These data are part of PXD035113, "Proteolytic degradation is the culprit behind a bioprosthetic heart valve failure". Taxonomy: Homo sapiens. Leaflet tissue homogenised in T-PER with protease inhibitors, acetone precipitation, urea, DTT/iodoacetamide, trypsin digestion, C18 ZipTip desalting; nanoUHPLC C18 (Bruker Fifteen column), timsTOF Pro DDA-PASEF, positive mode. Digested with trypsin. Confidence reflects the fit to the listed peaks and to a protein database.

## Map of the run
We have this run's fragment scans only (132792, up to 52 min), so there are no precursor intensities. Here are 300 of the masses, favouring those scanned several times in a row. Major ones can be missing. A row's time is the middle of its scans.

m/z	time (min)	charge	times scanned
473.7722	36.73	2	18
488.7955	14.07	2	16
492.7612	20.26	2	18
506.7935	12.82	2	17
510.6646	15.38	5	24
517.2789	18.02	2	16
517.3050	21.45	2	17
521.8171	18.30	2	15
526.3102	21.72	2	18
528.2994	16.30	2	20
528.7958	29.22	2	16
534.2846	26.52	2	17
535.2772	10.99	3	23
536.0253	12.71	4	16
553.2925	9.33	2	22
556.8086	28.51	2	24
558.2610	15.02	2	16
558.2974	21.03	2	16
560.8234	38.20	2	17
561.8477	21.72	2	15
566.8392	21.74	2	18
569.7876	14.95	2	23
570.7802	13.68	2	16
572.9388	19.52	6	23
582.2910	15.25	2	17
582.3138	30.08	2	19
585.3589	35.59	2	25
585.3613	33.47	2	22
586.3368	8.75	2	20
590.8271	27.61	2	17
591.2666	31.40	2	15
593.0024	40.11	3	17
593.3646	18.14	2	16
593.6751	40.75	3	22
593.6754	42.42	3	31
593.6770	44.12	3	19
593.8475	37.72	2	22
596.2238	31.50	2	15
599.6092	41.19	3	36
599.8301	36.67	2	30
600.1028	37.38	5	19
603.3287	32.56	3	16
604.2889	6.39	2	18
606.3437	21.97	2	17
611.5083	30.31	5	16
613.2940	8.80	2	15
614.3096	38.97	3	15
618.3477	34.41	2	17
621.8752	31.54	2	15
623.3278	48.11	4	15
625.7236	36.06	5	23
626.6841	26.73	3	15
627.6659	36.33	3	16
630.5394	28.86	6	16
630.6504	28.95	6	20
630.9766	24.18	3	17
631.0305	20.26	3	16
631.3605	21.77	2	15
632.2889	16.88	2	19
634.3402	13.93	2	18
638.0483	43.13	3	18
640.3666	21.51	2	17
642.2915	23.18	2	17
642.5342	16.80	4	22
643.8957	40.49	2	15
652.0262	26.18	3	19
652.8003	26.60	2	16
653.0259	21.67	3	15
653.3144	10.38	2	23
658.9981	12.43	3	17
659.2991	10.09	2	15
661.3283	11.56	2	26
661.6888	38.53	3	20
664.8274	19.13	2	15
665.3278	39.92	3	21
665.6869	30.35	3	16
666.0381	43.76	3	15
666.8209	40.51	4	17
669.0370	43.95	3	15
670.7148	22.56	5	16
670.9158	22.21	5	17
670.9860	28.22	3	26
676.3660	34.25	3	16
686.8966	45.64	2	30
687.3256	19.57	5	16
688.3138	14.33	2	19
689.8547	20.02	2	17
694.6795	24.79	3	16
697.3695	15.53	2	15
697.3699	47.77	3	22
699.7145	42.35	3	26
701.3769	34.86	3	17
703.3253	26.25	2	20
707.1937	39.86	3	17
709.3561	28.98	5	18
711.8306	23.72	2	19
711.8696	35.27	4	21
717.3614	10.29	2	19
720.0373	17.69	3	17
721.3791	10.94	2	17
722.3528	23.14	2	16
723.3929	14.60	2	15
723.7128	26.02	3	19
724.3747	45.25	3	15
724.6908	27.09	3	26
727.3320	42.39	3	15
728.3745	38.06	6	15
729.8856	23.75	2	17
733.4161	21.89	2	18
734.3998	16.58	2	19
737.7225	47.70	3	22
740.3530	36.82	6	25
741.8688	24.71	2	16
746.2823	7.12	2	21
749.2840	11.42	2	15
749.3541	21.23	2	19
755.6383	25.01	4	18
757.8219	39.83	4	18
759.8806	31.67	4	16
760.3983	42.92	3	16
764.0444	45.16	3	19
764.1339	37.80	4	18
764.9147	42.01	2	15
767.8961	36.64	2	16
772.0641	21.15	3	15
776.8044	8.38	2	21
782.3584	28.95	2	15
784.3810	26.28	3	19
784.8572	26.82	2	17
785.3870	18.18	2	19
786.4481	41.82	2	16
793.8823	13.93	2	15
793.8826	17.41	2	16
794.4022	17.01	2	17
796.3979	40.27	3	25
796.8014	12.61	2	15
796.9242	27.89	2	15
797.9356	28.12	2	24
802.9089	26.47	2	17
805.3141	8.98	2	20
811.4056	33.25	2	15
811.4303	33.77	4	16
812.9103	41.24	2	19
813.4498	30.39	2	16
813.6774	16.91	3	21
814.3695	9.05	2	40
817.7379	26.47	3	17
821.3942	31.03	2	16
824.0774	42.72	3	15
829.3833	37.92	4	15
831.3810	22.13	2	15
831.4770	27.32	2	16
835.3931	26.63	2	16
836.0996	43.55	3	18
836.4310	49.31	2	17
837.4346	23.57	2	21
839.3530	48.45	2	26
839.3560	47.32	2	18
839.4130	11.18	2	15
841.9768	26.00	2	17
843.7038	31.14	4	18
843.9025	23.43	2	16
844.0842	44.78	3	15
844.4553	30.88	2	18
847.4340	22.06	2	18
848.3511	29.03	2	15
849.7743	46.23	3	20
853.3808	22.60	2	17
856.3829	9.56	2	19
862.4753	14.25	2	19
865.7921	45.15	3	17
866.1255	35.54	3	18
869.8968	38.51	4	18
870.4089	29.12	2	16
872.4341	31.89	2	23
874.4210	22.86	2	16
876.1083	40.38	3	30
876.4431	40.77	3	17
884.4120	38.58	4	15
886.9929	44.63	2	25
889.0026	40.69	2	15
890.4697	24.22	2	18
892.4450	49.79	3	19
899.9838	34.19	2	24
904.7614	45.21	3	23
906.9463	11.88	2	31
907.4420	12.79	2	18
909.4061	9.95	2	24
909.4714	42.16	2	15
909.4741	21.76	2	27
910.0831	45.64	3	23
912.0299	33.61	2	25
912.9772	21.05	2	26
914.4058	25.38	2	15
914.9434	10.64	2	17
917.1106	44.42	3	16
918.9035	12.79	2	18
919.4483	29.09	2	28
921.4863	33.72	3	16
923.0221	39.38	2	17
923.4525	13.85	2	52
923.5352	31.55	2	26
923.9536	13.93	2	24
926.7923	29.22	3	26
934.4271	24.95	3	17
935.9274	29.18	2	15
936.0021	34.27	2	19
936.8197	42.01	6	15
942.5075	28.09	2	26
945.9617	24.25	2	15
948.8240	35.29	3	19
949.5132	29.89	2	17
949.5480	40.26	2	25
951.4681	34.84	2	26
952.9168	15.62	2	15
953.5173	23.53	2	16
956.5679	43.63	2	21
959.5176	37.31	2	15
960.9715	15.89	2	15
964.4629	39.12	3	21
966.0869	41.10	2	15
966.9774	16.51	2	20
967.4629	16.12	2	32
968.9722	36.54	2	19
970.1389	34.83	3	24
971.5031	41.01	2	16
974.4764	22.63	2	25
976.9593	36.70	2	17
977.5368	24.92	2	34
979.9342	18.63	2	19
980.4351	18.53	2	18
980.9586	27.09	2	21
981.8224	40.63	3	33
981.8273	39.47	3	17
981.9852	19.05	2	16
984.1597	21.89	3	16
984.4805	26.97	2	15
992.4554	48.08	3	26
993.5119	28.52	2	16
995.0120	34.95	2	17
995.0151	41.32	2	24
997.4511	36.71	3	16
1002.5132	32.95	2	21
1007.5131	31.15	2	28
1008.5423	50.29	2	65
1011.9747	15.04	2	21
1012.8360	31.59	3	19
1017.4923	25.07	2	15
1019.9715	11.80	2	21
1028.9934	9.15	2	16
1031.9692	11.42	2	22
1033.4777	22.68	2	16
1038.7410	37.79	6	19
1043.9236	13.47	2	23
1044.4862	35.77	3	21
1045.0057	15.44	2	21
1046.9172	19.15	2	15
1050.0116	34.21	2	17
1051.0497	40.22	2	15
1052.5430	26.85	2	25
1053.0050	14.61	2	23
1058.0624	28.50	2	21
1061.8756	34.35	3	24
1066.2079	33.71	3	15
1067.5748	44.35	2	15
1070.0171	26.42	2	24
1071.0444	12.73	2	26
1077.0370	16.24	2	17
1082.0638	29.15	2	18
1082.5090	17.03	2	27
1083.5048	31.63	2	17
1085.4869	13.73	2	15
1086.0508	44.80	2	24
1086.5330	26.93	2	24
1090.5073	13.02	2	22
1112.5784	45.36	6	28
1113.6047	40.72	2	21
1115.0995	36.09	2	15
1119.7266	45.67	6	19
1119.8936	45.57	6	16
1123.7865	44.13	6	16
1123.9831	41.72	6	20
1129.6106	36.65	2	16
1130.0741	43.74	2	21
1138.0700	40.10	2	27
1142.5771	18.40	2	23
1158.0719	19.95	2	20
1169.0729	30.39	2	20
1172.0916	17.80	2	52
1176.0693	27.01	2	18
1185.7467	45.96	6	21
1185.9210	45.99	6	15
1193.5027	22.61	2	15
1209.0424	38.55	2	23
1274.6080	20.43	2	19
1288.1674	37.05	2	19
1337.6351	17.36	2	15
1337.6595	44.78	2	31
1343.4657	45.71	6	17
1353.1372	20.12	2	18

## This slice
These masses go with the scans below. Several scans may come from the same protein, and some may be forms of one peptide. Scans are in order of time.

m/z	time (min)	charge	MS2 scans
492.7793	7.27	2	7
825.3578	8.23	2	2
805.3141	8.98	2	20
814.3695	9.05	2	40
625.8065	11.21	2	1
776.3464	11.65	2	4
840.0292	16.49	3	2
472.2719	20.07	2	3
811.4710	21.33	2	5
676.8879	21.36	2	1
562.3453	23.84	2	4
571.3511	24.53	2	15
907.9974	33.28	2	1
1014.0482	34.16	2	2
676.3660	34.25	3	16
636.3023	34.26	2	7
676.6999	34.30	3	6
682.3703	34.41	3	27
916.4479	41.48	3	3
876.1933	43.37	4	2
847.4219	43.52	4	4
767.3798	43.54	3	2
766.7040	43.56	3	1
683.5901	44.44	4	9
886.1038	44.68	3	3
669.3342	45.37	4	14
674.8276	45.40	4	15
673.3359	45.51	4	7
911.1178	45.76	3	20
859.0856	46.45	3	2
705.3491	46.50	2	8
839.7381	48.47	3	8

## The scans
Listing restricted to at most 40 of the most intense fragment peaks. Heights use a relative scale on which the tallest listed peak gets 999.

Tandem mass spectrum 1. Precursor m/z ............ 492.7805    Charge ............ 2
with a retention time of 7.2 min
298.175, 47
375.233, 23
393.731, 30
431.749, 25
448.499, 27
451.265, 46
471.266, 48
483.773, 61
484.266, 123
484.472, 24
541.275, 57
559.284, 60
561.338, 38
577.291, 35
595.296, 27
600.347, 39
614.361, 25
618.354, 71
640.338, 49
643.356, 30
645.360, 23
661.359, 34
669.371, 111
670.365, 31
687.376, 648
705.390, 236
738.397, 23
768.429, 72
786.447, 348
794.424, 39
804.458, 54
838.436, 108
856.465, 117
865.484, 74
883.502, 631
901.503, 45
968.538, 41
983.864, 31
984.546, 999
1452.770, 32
Peptide call: no reliable match

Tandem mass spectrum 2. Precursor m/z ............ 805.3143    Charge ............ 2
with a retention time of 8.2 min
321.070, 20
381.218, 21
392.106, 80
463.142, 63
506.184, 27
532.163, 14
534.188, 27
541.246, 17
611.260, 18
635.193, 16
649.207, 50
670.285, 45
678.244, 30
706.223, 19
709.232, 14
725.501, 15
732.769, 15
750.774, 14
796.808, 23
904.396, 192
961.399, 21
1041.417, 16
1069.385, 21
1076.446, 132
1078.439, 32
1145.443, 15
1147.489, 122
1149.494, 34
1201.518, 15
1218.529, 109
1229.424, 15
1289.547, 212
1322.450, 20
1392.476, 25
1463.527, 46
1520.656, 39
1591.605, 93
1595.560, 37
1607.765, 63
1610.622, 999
Peptide call: C(+57.02)C(+57.02)AAAD(+57.02)PHEC(+57.02)YAK
ID confidence: medium
Not ruled out: n/a
From: Albumin (ALB, P02768), if the peptide is right
Fragment assignments: 1289.55 is y11, 904.40 is y7, 1076.45 is y8, 1147.49 is y9, 1218.53 is y10, 392.11 is b3, 463.14 is b4, 1463.53 is b12, 670.29 is y5, 534.19 is b5, 506.18 is a5, 1392.48 is b11, 796.81 is precursor-NH3^2+, 1069.39 is b9, 381.22 is y3, 321.07 is b2, 706.22 is b6, 541.25 is y4, 1201.52 is y10-NH3, 1229.42 is b10

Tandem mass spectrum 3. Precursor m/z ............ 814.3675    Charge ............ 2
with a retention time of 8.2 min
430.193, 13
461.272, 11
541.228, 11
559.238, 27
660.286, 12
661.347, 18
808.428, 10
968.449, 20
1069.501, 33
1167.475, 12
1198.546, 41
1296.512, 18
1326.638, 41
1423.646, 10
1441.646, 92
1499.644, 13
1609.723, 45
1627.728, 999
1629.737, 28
Peptide call: ADDKETC(+57.02)FAEEGKK
ID confidence: high
Not ruled out: n/a
From: Albumin (ALB, P02768)
Fragment assignments: 1627.73 is precursor, 1441.65 is y12, 1326.64 is y11, 1198.55 is y10, 1069.50 is y9, 559.24 is b5, 968.45 is y8, 1296.51 is b11, 661.35 is y6, 430.19 is b4, 660.29 is b6, 1167.48 is b10, 541.23 is b5-H2O, 461.27 is y4, 808.43 is y7, 1423.65 is y12-H2O

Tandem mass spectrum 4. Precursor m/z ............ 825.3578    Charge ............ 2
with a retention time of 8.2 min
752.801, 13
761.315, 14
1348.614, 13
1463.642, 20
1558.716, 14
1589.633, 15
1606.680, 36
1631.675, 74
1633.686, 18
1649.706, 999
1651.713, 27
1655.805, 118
Peptide call: ADDKETC(+57.02)FAEEGKK with a sodium ion in place of a proton (+21.982 Da); the site is not settled
ID confidence: low
Not ruled out: n/a
From: Albumin (ALB, P02768), if the peptide is right
Fragment assignments: 1649.71 is precursor, 1463.64 is y12, 1348.61 is y11

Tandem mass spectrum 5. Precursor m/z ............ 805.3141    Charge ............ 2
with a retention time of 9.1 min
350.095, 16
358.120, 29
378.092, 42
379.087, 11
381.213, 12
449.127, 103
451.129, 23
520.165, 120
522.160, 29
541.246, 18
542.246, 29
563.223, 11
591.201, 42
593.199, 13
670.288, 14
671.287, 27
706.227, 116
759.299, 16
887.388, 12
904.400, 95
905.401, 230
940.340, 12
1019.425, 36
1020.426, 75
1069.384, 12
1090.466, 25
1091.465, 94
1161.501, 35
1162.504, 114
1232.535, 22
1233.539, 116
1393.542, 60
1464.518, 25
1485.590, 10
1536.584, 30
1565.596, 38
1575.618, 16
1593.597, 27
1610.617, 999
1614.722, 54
Peptide call: (+57.02)-C(+57.02)C(+57.02)AAADPHEC(+57.02)YAK
ID confidence: fairly high
Not ruled out: n/a
From: Albumin (ALB, P02768)
Fragment assignments: 520.17 is b4, 706.23 is b6, 449.13 is b3, 904.40 is y7, 591.20 is b5, 378.09 is b2, 1019.43 is y8, 1161.50 is y10, 1090.47 is y9, 1232.54 is y11, 541.25 is y4, 350.10 is a2, 670.29 is y5, 1069.38 is b9, 940.34 is b8, 381.21 is y3

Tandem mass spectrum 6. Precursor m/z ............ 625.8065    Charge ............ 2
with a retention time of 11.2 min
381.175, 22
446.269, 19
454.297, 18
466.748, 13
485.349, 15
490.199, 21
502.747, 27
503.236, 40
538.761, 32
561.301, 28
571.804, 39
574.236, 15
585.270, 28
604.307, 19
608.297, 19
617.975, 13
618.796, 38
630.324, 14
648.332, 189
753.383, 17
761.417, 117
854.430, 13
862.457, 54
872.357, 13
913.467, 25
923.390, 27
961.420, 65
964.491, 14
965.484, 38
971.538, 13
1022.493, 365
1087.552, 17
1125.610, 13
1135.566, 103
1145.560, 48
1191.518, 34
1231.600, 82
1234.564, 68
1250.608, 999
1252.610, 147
Peptide call: DIC(+57.02)TLSEKER
ID confidence: high
Not ruled out: n/a
From: Albumin (ALB, P02768)
Fragment assignments: 1250.61 is precursor, 1022.49 is y8, 648.33 is y5, 761.42 is y6, 1135.57 is y9, 862.46 is y7, 503.24 is y8-NH3^2+, 585.27 is b5-H2O, 561.30 is y4, 502.75 is y8-H2O^2+, 490.20 is b4, 630.32 is y5-H2O

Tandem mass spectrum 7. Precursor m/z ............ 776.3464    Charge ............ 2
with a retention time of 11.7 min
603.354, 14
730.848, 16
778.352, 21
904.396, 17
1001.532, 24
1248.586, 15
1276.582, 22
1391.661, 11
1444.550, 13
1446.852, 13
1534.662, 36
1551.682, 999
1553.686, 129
Peptide call: C(+57.02)C(+57.02)TESLVNRRPC(+57.02)
ID confidence: medium
Not ruled out: n/a
From: Albumin (ALB, P02768), if the peptide is right
Fragment assignments: 1551.68 is precursor, 1001.53 is y8, 1276.58 is b10, 1248.59 is a10, 1391.66 is y11

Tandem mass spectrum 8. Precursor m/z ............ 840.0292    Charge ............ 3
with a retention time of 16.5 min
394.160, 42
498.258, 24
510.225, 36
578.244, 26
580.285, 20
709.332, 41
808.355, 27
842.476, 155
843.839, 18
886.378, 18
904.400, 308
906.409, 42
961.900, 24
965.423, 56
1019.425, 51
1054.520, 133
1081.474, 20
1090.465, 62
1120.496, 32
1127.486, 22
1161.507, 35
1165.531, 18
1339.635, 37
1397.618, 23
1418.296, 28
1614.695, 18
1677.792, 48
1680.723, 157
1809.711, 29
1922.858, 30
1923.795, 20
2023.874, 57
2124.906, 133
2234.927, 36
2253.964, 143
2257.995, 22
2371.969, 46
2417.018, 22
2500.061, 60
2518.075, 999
Compared with scan 5, this peptide measures about 908.45 Da heavier. Recurring here: that scan's y7, y8, y9 and y10. Shifted by that mass: that scan's b6 to 1614.70 (b14 here).
Peptide call: TYETTLEKC(+57.02)C(+57.02)AAADPHEC(+57.02)YAK
ID confidence: high
Not ruled out: n/a
From: Albumin (ALB, P02768)
Fragment assignments: 2518.08 is precursor, 904.40 is y7, 1680.72 is y14, 2253.96 is y19, 2124.91 is y18, 1090.47 is y9, 2023.87 is y17, 1019.43 is y8, 2371.97 is b20, 394.16 is b3, 709.33 is b6, 510.23 is y8^2+, 1161.51 is y10, 1809.71 is y15, 578.24 is b5-H2O, 961.90 is y16^2+, 1127.49 is y19^2+, 2417.02 is y20, 1614.70 is b14, 886.38 is y7-H2O

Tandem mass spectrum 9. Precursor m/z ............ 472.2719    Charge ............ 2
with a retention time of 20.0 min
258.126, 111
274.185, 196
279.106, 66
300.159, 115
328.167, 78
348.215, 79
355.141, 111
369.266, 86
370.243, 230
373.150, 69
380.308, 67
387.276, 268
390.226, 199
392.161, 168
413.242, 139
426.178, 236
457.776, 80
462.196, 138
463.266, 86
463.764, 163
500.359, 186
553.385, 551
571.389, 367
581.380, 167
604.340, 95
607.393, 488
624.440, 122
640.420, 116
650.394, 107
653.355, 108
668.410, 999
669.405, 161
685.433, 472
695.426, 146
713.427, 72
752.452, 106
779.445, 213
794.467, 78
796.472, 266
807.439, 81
Peptide call: FQ(-17.03)NALLVR
ID confidence: very low
Not ruled out: FQ(-17.03)NALIVR, very low; FQN(-17.03)ALLVR, very low
From: Albumin (ALB, P02768), if the peptide is right
Fragment assignments (top candidate): 668.41 is y6-NH3, 685.43 is y6, 571.39 is y5, 387.28 is y3, 796.47 is y7, 426.18 is b4-H2O, 370.24 is y3-NH3, 779.45 is y7-NH3, 390.23 is y7-NH3^2+, 274.19 is y2, 500.36 is y4, 463.76 is precursor-NH3^2+, 355.14 is b3-H2O, 463.27 is precursor-H2O^2+, 373.15 is b3

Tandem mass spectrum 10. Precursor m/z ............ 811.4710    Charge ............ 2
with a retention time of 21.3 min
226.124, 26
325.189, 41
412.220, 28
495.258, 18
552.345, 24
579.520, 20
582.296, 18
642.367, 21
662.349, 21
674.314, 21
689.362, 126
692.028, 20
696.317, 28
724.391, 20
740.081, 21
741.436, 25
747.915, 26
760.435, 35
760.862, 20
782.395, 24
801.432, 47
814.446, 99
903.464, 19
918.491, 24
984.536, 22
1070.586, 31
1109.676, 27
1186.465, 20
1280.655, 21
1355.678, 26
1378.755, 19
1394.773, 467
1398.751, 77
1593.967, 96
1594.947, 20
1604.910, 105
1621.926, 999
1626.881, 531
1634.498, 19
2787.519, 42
Peptide call: unidentified

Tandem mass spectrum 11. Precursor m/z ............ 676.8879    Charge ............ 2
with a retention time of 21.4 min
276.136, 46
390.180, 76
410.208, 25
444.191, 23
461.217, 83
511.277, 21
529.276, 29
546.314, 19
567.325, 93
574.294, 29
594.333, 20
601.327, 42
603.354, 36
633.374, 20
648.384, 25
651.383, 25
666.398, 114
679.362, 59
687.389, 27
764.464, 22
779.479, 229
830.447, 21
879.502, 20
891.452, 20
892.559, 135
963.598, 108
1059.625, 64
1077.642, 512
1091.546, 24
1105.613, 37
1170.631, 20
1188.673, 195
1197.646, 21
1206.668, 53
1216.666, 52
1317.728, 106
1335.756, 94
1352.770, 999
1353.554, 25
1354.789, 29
Peptide call: FQNALLVRYTK
ID confidence: high
Not ruled out: n/a
From: Albumin (ALB, P02768)
Fragment assignments: 1352.77 is precursor, 1077.64 is y9, 779.48 is y6, 1188.67 is b10-H2O, 892.56 is y7, 666.40 is y5, 963.60 is y8, 567.33 is y4, 461.22 is b4, 390.18 is b3, 1059.63 is y9-H2O, 1206.67 is b10, 276.14 is b2, 1105.61 is b9, 603.35 is y10^2+, 574.29 is b5, 687.39 is b6, 648.38 is y5-H2O, 444.19 is b4-NH3

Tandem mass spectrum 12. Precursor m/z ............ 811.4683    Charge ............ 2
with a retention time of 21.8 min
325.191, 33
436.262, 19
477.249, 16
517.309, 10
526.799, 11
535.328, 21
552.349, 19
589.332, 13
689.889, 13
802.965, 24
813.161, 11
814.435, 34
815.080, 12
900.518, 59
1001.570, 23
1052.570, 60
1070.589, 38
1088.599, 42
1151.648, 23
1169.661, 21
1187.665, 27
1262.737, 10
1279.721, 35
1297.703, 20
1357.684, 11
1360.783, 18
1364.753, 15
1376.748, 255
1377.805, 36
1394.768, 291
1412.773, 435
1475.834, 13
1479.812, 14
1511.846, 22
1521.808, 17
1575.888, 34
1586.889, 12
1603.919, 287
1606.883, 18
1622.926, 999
Peptide call: unidentified

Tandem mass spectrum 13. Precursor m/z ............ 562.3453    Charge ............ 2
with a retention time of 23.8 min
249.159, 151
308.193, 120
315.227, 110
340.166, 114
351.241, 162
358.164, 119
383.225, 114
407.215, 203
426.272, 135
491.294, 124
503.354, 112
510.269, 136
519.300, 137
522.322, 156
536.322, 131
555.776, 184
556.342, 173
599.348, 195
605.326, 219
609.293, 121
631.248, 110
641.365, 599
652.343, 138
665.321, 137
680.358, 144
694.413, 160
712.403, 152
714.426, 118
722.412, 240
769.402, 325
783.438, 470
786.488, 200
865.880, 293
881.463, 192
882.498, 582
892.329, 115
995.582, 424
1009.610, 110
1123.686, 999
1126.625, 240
Peptide call: KLVAAS(-18.01)QAALGL
ID confidence: very low
Not ruled out: n/a
From: Albumin (ALB, P02768), if the peptide is right
Fragment assignments: 1123.69 is precursor, 641.37 is y7, 882.50 is y10, 783.44 is y9, 995.58 is y11, 712.40 is y8

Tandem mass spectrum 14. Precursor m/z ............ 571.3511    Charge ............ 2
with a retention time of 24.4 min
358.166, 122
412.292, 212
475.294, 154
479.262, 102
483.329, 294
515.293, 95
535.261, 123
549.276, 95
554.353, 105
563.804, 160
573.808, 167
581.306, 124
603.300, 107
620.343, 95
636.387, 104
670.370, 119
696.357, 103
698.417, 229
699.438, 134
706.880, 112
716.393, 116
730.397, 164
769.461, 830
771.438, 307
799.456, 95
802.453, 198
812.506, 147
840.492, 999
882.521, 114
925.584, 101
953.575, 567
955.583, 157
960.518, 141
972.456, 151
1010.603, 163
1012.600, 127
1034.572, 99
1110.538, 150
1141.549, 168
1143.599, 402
Peptide call: KLVAASQAALGL
ID confidence: high
Not ruled out: n/a
From: Albumin (ALB, P02768)
Fragment assignments: 840.49 is b9, 769.46 is b8, 953.58 is b10, 483.33 is b5, 698.42 is b7, 412.29 is b4, 730.40 is y8, 1010.60 is b11, 925.58 is a10

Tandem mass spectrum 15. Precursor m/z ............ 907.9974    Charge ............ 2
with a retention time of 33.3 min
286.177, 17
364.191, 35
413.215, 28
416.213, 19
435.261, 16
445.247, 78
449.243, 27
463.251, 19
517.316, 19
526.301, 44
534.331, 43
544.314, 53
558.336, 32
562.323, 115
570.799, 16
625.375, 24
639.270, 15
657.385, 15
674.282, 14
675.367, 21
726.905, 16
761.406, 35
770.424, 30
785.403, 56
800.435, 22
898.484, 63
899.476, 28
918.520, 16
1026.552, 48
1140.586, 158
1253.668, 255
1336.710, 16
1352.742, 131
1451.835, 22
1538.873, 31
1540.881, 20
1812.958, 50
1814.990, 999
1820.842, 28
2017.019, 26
Peptide call: YLSVVLNQLC(+57.02)VLHEK
ID confidence: high
Not ruled out: n/a
From: Albumin (ALB, P02768)
Fragment assignments: 1814.99 is precursor, 1253.67 is y10, 1140.59 is y9, 1352.74 is y11, 562.32 is b5, 445.25 is b4-H2O, 898.48 is y7, 785.40 is y6, 544.31 is b5-H2O, 1026.55 is y8, 526.30 is y4, 534.33 is a5, 364.19 is b3, 761.41 is b13-H2O^2+, 770.42 is b13^2+, 413.22 is y3, 899.48 is precursor-NH3^2+, 625.38 is y5, 463.25 is b4, 286.18 is internal SVV, 570.80 is y9^2+, 435.26 is a4

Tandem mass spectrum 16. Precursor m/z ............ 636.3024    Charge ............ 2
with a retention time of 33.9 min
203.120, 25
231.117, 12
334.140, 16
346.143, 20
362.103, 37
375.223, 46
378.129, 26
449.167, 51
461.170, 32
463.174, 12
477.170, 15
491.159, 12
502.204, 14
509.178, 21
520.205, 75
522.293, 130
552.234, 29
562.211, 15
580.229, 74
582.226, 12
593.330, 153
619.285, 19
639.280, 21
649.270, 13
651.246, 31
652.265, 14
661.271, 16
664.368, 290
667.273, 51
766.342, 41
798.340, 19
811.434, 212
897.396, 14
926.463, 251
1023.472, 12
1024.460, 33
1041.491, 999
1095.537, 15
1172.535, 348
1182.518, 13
Peptide call: VMDDFAAFVEK
ID confidence: high
Not ruled out: n/a
From: Albumin (ALB, P02768)
Fragment assignments: 1041.49 is y9, 1172.54 is y10, 664.37 is y6, 926.46 is y8, 811.43 is y7, 593.33 is y5, 522.29 is y4, 449.17 is internal DDFA, 375.22 is y3, 362.10 is internal MDD, 1024.46 is y9-NH3, 461.17 is b4, 378.13 is internal DDF, 203.12 is a2, 346.14 is b3, 661.27 is b6-H2O, 334.14 is internal DFA, 1023.47 is y9-H2O, 231.12 is b2

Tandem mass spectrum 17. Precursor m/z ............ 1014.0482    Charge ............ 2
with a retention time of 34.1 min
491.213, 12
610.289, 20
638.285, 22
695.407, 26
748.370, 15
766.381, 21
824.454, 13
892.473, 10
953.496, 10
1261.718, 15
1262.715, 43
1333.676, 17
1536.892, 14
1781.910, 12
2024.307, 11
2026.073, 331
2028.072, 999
Peptide call: no peptide assigned

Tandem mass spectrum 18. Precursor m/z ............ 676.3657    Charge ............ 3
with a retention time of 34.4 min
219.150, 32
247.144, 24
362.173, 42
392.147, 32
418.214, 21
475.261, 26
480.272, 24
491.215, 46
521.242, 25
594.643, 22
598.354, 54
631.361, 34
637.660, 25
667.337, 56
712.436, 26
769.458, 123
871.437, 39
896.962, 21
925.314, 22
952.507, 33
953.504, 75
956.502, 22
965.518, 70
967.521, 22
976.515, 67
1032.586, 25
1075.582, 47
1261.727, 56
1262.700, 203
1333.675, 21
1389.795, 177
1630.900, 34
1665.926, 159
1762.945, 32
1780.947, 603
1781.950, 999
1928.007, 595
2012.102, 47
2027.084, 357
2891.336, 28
Peptide call: VFDEFKPLVEE(-18.01)PQNLIK
ID confidence: low
Not ruled out: VFDEFKPLVE(-18.01)EPQNLIK, low
The doubt is over which residue is modified.
From: Albumin (ALB, P02768)
Fragment assignments (top candidate): 1781.95 is y15 isotope, 1780.95 is y15, 1928.01 is y16, 2027.08 is precursor, 1389.80 is y12, 1665.93 is y14, 976.52 is b8, 1261.73 is y11, 598.35 is y5-NH3, 1075.58 is b9, 491.22 is b4, 362.17 is b3, 631.36 is y11^2+, 952.51 is y8, 219.15 is a2, 1762.95 is y15-H2O, 392.15 is internal FDE, 712.44 is y6, 247.14 is b2

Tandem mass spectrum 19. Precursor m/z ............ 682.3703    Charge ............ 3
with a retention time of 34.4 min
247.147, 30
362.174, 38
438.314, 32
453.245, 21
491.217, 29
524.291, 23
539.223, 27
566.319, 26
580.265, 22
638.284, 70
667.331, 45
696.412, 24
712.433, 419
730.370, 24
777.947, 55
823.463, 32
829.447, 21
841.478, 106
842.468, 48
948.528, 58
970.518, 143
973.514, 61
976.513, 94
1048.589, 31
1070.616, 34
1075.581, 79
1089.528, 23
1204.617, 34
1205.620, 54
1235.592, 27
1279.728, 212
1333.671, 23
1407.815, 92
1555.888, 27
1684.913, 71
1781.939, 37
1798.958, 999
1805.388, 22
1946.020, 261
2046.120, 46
Peptide call: VFDEFKPLVEEPQNLIK
ID confidence: high
Not ruled out: n/a
From: Albumin (ALB, P02768)
Fragment assignments: 1798.96 is y15, 712.43 is y6, 1946.02 is y16, 1279.73 is y11, 970.52 is y8, 841.48 is y7, 976.51 is b8, 1407.82 is y12, 1075.58 is b9, 638.28 is b5, 973.51 is y16^2+, 777.95 is y13^2+, 842.47 is y14^2+, 667.33 is b11^2+, 362.17 is b3, 1781.94 is y15-NH3, 1204.62 is b10, 823.46 is y7-H2O, 247.15 is b2, 491.22 is b4, 1333.67 is b11, 453.25 is internal PQNL

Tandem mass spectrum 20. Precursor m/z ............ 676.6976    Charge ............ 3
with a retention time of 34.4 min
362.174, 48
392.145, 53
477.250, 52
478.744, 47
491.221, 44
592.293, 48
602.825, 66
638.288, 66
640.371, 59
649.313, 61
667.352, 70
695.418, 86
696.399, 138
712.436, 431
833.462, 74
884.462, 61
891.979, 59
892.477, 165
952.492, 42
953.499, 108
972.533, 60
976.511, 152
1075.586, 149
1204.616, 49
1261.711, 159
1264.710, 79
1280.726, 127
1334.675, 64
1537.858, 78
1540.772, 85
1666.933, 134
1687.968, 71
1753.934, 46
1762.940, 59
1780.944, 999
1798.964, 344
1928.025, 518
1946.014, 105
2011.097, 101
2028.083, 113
Peptide call: not identified

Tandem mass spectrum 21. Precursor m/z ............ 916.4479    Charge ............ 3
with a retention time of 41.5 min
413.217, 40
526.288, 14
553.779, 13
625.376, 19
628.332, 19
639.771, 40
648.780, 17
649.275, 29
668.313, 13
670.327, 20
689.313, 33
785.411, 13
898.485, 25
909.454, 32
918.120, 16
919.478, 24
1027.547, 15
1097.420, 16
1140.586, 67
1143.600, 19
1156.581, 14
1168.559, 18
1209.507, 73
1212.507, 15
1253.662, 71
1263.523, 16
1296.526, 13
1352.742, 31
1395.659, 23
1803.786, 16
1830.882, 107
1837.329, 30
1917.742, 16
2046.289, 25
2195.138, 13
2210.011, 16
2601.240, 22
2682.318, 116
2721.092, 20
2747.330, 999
Peptide call: (+57.02)-RM(+15.99)PC(+57.02)AEDYLSVVLNQLC(+57.02)VLHEK
ID confidence: low
Not ruled out: RM(+15.99)PC(+57.02)AE(+57.02)DYLSVVLNQLC(+57.02)VLHEK, very low; RM(+15.99)PC(+57.02)AED(+57.02)YLSVVLNQLC(+57.02)VLHEK, very low; RMP(+15.99)C(+57.02)AED(+57.02)YLSVVLNQLC(+57.02)VLHEK, very low
The doubt is over which residue is modified.
From: Albumin (ALB, P02768), if the peptide is right
Fragment assignments (top candidate): 2747.33 is precursor, 1209.51 is b9, 1253.66 is y10, 1140.59 is y9, 639.77 is b10-H2O^2+, 413.22 is y3, 689.31 is b11-H2O^2+, 1352.74 is y11, 898.49 is y7, 2601.24 is b21, 625.38 is y5, 648.78 is b10^2+, 526.29 is y4, 1296.53 is b10, 785.41 is y6

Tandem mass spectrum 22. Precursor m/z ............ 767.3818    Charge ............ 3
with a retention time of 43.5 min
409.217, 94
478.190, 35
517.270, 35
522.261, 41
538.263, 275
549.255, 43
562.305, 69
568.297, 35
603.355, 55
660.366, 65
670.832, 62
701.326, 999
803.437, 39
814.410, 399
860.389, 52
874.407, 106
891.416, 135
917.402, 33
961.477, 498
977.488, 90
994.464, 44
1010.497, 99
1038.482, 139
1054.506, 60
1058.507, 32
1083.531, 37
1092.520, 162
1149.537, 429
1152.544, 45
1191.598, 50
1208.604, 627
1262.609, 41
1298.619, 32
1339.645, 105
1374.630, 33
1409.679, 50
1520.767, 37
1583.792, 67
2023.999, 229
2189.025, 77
Peptide call: NYAEAKDVFLGMFLYEYAR
ID confidence: fairly high
Not ruled out: n/a
From: Albumin (ALB, P02768)
Fragment assignments: 701.33 is y5, 1208.60 is b11, 961.48 is y7, 1149.54 is y9, 814.41 is y6, 538.26 is y4, 1092.52 is y8, 1038.48 is b9, 891.42 is b8, 874.41 is b8-NH3, 1339.65 is b12, 1010.50 is a9, 409.22 is y3, 1054.51 is b18-H2O^2+, 1409.68 is y11, 1262.61 is y10, 478.19 is b4

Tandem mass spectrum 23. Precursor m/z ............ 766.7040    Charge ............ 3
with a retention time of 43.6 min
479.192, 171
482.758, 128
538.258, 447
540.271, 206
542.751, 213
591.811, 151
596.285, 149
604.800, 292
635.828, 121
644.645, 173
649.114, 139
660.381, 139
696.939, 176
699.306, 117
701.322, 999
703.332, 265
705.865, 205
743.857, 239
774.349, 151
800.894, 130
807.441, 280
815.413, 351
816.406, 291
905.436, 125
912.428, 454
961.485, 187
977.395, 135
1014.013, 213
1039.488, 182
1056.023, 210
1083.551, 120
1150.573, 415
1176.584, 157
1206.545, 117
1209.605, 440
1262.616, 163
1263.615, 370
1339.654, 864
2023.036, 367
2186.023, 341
Peptide call: NYAEAKD(-18.01)VFLGM(+15.99)FLYEYAR
ID confidence: very low
Not ruled out: NYAE(-18.01)AKDVFLGM(+15.99)FLYEYAR, very low
The doubt is over which residue is modified.
From: Albumin (ALB, P02768), if the peptide is right
Fragment assignments (top candidate): 701.32 is y5, 538.26 is y4, 961.49 is y7, 774.35 is b7

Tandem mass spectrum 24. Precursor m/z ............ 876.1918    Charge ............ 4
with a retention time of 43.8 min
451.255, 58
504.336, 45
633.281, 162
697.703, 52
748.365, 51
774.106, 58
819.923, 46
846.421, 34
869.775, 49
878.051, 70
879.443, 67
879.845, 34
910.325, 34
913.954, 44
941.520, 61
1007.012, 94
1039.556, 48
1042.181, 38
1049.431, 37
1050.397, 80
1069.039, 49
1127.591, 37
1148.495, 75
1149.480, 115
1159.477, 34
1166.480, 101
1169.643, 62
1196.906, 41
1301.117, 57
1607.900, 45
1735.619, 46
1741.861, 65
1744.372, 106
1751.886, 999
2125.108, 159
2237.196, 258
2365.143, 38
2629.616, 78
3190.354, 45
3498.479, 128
Peptide call: MPC(+57.02)AEDYLSVVLNQLC(+57.02)VLHEKTPVSDRVTK
ID confidence: low
Not ruled out: n/a
From: Albumin (ALB, P02768), if the peptide is right
Fragment assignments: 1751.89 is y15-NH3, 2237.20 is y19, 1166.48 is b10, 941.52 is y16^2+, 451.26 is y8^2+, 1301.12 is b22^2+

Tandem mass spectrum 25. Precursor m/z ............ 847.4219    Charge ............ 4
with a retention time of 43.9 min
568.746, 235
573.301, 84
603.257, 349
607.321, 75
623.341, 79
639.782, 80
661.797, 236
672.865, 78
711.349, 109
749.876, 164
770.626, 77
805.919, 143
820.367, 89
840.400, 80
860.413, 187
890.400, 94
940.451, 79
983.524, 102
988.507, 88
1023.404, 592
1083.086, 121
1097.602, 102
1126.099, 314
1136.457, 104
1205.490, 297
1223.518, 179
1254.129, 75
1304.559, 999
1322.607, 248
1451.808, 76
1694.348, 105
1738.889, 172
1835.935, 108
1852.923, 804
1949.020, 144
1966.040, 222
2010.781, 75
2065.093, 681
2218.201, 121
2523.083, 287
Peptide call: RMPC(+57.02)AEDYLSVVLNQLC(+57.02)VLHEK(+57.02)TPVSDR
ID confidence: very low
Not ruled out: RMPC(+57.02)AEDYLSVVLNQLC(+57.02)VLHE(+57.02)KTPVSDR, very low
The doubt is over which residue is modified.
From: Albumin (ALB, P02768), if the peptide is right
Fragment assignments (top candidate): 1852.92 is y15, 2065.09 is y17, 1023.40 is b8, 603.26 is b10-H2O^2+, 1126.10 is y19^2+, 661.80 is b11^2+, 568.75 is b9^2+, 1966.04 is y16, 1223.52 is b10, 1738.89 is y14, 805.92 is y13^2+, 983.52 is y16^2+, 988.51 is y8, 573.30 is y5

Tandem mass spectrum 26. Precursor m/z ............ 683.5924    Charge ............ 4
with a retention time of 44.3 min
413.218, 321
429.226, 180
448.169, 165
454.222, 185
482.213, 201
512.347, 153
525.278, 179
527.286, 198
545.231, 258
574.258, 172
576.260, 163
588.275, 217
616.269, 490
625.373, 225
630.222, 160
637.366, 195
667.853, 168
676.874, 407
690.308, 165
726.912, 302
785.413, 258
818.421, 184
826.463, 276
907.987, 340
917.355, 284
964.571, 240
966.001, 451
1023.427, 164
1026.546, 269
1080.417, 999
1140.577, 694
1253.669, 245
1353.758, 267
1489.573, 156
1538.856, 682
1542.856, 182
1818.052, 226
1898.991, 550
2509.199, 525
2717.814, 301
Peptide call: RMPC(+57.02)AE(+57.02)DYLSVVLNQLC(+57.02)VLHEK
ID confidence: low
Not ruled out: RMPC(+57.02)AED(+57.02)YLSVVLNQLC(+57.02)VLHEK, very low
The doubt is over which residue is modified.
From: Albumin (ALB, P02768), if the peptide is right
Fragment assignments (top candidate): 1080.42 is b8, 1140.58 is y9, 1538.86 is y13, 616.27 is b5, 676.87 is y11^2+, 907.99 is y15^2+, 413.22 is y3, 917.36 is b7, 826.46 is y14^2+, 1026.55 is y8, 545.23 is b4, 785.41 is y6, 1253.67 is y10, 625.37 is y5, 588.28 is a5, 667.85 is y11-H2O^2+, 690.31 is b11^2+, 630.22 is internal PC(+57.02)AE(+57.02)D

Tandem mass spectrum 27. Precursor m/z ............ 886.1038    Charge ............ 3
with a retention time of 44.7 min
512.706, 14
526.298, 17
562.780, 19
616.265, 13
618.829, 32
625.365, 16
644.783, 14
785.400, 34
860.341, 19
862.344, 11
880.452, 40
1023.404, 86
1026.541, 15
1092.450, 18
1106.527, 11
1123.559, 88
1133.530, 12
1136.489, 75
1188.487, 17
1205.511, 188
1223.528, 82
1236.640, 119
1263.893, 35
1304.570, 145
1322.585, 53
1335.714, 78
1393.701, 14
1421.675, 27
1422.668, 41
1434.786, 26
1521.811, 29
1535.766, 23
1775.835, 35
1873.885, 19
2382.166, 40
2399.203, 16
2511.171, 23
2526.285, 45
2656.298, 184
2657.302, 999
Peptide call: unassigned

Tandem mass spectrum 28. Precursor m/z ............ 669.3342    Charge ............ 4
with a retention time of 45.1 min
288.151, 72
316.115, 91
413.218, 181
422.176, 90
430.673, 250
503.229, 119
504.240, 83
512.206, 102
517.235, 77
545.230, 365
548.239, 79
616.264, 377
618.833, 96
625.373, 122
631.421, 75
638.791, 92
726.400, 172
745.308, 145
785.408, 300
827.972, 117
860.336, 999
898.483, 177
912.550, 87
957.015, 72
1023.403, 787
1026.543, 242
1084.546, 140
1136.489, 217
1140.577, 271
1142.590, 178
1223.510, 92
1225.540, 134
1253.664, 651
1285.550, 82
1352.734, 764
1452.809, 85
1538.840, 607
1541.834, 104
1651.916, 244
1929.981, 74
Against scan 15, this peptide measures about 859.33 Da heavier. The peaks in common include scan 15's y3, y5, y6, y7, y8, y9, y10 and y11. Shifted by that mass: that scan's b3 to 1223.51 (b10 here).
Peptide call: RMPC(+57.02)AEDYLSVVLNQLC(+57.02)VLHEK
ID confidence: high
Not ruled out: n/a
From: Albumin (ALB, P02768)
Fragment assignments: 860.34 is b7, 1023.40 is b8, 1352.73 is y11, 1253.66 is y10, 1538.84 is y13, 616.26 is b5, 545.23 is b4, 785.41 is y6, 1140.58 is y9, 430.67 is b7^2+, 1651.92 is y14, 1026.54 is y8, 1136.49 is b9, 413.22 is y3, 898.48 is y7, 726.40 is y12^2+, 745.31 is b6, 625.37 is y5, 512.21 is b8^2+, 618.83 is y10-NH3^2+, 1223.51 is b10, 316.12 is internal AED, 517.24 is a4, 1929.98 is y16, 288.15 is b2

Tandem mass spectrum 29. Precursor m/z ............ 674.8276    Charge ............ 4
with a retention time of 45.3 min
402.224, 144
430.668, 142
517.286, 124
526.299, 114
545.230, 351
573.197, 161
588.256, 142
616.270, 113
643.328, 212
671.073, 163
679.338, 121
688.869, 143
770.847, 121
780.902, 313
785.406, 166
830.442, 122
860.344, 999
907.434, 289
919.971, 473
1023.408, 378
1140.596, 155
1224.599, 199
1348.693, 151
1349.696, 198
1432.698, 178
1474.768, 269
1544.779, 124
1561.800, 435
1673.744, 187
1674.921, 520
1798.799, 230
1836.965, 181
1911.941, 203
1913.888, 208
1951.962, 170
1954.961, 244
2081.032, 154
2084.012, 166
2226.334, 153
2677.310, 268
Peptide call: none found

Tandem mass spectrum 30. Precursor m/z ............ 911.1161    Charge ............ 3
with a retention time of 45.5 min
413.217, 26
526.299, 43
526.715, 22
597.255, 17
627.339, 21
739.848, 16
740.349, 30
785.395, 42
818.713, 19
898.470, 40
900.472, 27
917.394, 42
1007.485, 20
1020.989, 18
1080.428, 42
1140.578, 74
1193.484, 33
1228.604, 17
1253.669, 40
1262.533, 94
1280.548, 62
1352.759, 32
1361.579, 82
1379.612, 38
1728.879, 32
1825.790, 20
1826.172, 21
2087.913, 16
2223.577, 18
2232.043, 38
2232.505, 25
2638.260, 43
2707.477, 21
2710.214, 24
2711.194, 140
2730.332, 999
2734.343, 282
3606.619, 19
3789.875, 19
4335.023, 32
Peptide call: (+57.02)-RMPC(+57.02)AEDYLSVVLNQLC(+57.02)VLHEK
ID confidence: low
Not ruled out: RMPC(+57.02)AE(+57.02)DYLSVVLNQLC(+57.02)VLHEK, very low; RMPC(+57.02)AED(+57.02)YLSVVLNQLC(+57.02)VLHEK, very low; RM(+57.02)PC(+57.02)AEDYLSVVLNQLC(+57.02)VLHEK, very low
The doubt is over which residue is modified.
From: Albumin (ALB, P02768), if the peptide is right
Fragment assignments (top candidate): 1262.53 is b10-H2O, 1361.58 is b11-H2O, 1140.58 is y9, 1280.55 is b10, 526.30 is y4, 785.40 is y6, 1080.43 is b8, 898.47 is y7, 1253.67 is y10, 1379.61 is b11, 1193.48 is b9, 1352.76 is y11, 413.22 is y3, 627.34 is y10^2+, 597.26 is b9^2+, 1228.60 is b20^2+, 739.85 is b12^2+

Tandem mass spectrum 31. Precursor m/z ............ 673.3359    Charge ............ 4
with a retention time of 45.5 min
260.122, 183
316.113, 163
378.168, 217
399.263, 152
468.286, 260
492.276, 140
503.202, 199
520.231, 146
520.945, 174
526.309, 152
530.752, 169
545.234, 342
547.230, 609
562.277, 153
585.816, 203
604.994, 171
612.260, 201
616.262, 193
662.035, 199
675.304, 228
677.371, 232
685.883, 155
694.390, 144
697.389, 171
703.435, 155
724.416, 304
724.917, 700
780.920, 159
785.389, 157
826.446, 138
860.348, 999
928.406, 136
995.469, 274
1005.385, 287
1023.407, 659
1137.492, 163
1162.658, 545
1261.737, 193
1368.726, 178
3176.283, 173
Peptide call: no reliable match

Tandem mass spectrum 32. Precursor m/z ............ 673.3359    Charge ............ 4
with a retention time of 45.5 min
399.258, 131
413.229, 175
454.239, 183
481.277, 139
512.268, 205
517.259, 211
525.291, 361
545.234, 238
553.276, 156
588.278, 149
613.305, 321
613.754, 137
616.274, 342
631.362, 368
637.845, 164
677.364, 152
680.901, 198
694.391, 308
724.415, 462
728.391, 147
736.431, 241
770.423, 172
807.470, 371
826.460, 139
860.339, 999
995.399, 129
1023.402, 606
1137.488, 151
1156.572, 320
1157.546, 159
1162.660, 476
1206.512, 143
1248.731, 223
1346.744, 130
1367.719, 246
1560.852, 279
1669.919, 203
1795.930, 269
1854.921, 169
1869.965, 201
Peptide call: RMPC(+57.02)AEDYLSVVLNQLC(+57.02)VLH(+15.99)EK
ID confidence: very low
Not ruled out: n/a
From: Albumin (ALB, P02768), if the peptide is right
Fragment assignments: 860.34 is b7, 1023.40 is b8, 616.27 is b5, 1156.57 is y9, 545.23 is b4, 588.28 is a5, 1206.51 is b10-NH3, 399.26 is internal LSVV

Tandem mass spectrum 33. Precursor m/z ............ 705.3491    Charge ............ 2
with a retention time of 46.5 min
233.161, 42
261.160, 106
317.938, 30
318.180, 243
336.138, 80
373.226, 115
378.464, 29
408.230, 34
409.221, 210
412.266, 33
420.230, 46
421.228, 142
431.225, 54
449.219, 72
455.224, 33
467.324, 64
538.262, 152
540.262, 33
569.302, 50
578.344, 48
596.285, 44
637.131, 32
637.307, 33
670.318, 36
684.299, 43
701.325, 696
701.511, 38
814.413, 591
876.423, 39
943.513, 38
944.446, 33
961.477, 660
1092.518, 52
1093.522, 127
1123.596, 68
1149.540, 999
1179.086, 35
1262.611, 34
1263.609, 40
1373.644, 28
Against scan 22, the neutral mass is about 890.44 Da lighter. Recurring here: that scan's y3, y4, y5, y6, y7, y8, y9 and y10.
Peptide call: FLGMFLYEYAR
ID confidence: high
Not ruled out: n/a
From: Albumin (ALB, P02768)
Fragment assignments: 1149.54 is y9, 701.33 is y5, 961.48 is y7, 814.41 is y6, 318.18 is b3, 409.22 is y3, 538.26 is y4, 421.23 is a4, 261.16 is b2, 336.14 is internal GMF, 449.22 is b4, 1092.52 is y8, 596.29 is b5, 684.30 is y5-NH3, 233.16 is a2, 1263.61 is y10 isotope, 1262.61 is y10, 944.45 is y7-NH3

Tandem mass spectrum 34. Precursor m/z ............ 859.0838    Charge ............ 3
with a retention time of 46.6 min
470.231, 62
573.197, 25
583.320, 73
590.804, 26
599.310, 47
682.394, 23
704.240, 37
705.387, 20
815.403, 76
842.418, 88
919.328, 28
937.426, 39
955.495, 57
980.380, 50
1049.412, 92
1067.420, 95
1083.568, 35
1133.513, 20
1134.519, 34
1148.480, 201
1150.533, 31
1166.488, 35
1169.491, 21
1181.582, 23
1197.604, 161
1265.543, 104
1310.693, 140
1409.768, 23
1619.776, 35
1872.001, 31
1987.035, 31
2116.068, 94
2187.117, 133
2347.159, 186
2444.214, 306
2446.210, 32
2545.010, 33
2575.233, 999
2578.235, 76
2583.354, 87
Peptide call: MPC(+57.02)AEDYLSVVLNQLC(+57.02)VLH(+57.02)EK
ID confidence: medium
Not ruled out: MPC(+57.02)AEDYLSVVLNQLC(+57.02)VLHE(+57.02)K, very low
The doubt is over which residue is modified.
From: Albumin (ALB, P02768)
Fragment assignments (top candidate): 2575.23 is precursor, 2444.21 is y20, 1148.48 is b10-H2O, 2347.16 is y19, 1197.60 is y9, 1310.69 is y10, 2187.12 is y18, 1265.54 is b11, 1067.42 is b9, 2116.07 is y17, 1049.41 is b9-H2O, 842.42 is y6, 815.40 is y20^3+, 583.32 is y4, 470.23 is y3, 955.50 is y7, 980.38 is b8, 599.31 is y9^2+, 704.24 is b6, 1083.57 is y8, 1166.49 is b10, 1987.04 is y16, 1150.53 is b19^2+, 1872.00 is y15, 590.80 is y9-NH3^2+, 573.20 is internal PC(+57.02)AED, 1409.77 is y11, 682.39 is y5, 705.39 is y11^2+

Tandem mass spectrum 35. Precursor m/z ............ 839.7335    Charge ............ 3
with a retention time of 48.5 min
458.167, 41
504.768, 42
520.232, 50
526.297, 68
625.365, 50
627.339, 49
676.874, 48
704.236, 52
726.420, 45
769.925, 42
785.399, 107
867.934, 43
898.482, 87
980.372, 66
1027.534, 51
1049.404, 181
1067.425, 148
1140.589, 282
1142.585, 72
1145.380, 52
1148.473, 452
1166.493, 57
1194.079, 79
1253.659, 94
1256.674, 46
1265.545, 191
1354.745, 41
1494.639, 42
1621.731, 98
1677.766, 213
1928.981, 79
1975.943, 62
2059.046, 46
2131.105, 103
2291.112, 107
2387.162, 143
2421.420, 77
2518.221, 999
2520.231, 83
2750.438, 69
Peptide call: not identified

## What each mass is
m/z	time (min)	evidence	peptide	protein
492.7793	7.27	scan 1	unknown	-
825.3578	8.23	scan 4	ADDKETC(+57.02)FAEEGKK with a sodium ion in place of a proton (+21.982 Da); the site is not settled (only a guess)	ALB, if the peptide is right
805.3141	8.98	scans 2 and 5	(+57.02)-C(+57.02)C(+57.02)AAADPHEC(+57.02)YAK	ALB
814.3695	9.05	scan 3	ADDKETC(+57.02)FAEEGKK	ALB
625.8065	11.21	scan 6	DIC(+57.02)TLSEKER	ALB
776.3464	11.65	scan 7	C(+57.02)C(+57.02)TESLVNRRPC(+57.02) (uncertain)	ALB, if the peptide is right
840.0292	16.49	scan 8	TYETTLEKC(+57.02)C(+57.02)AAADPHEC(+57.02)YAK	ALB
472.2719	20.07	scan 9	FQ(-17.03)NALLVR (only a guess)	ALB, if the peptide is right
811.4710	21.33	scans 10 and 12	unknown	-
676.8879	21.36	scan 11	FQNALLVRYTK	ALB
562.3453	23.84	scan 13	KLVAAS(-18.01)QAALGL (only a guess)	ALB, if the peptide is right
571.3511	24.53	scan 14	KLVAASQAALGL	ALB
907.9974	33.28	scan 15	YLSVVLNQLC(+57.02)VLHEK	ALB
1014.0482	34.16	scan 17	unknown	-
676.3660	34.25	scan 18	VFDEFKPLVEE(-18.01)PQNLIK (site uncertain)	ALB
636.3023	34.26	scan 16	VMDDFAAFVEK	ALB
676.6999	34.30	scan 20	unknown	-
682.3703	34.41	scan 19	VFDEFKPLVEEPQNLIK	ALB
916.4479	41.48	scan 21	(+57.02)-RM(+15.99)PC(+57.02)AEDYLSVVLNQLC(+57.02)VLHEK (only a guess)	ALB, if the peptide is right
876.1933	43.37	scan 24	MPC(+57.02)AEDYLSVVLNQLC(+57.02)VLHEKTPVSDRVTK (uncertain)	ALB, if the peptide is right
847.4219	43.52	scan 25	RMPC(+57.02)AEDYLSVVLNQLC(+57.02)VLHEK(+57.02)TPVSDR (only a guess)	ALB, if the peptide is right
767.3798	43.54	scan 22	NYAEAKDVFLGMFLYEYAR	ALB
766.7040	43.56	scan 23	NYAEAKD(-18.01)VFLGM(+15.99)FLYEYAR (only a guess)	ALB, if the peptide is right
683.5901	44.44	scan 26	RMPC(+57.02)AE(+57.02)DYLSVVLNQLC(+57.02)VLHEK (only a guess)	ALB, if the peptide is right
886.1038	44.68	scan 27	unknown	-
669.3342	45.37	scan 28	RMPC(+57.02)AEDYLSVVLNQLC(+57.02)VLHEK	ALB
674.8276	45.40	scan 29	unknown	-
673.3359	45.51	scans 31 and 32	RMPC(+57.02)AEDYLSVVLNQLC(+57.02)VLH(+15.99)EK (only a guess)	ALB, if the peptide is right
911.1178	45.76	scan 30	(+57.02)-RMPC(+57.02)AEDYLSVVLNQLC(+57.02)VLHEK (only a guess)	ALB, if the peptide is right
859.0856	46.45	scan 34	MPC(+57.02)AEDYLSVVLNQLC(+57.02)VLH(+57.02)EK (site uncertain)	ALB
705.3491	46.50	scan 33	FLGMFLYEYAR	ALB
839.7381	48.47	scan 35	unknown	-

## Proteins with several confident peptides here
- Scans 3, 5, 6, 8, 11, 14, 15, 16, 18, 19, 22, 28, 33 and 34: 13 peptides of Albumin (ALB, P02768). These scans cover residues 342-360, 376-413, 427-437, 469-490, 536-545, 571-581 and 585-609 of its 609 residues. Scans 2, 4, 7, 9, 13, 21, 23, 24, 25, 26, 30 and 32 may belong here too.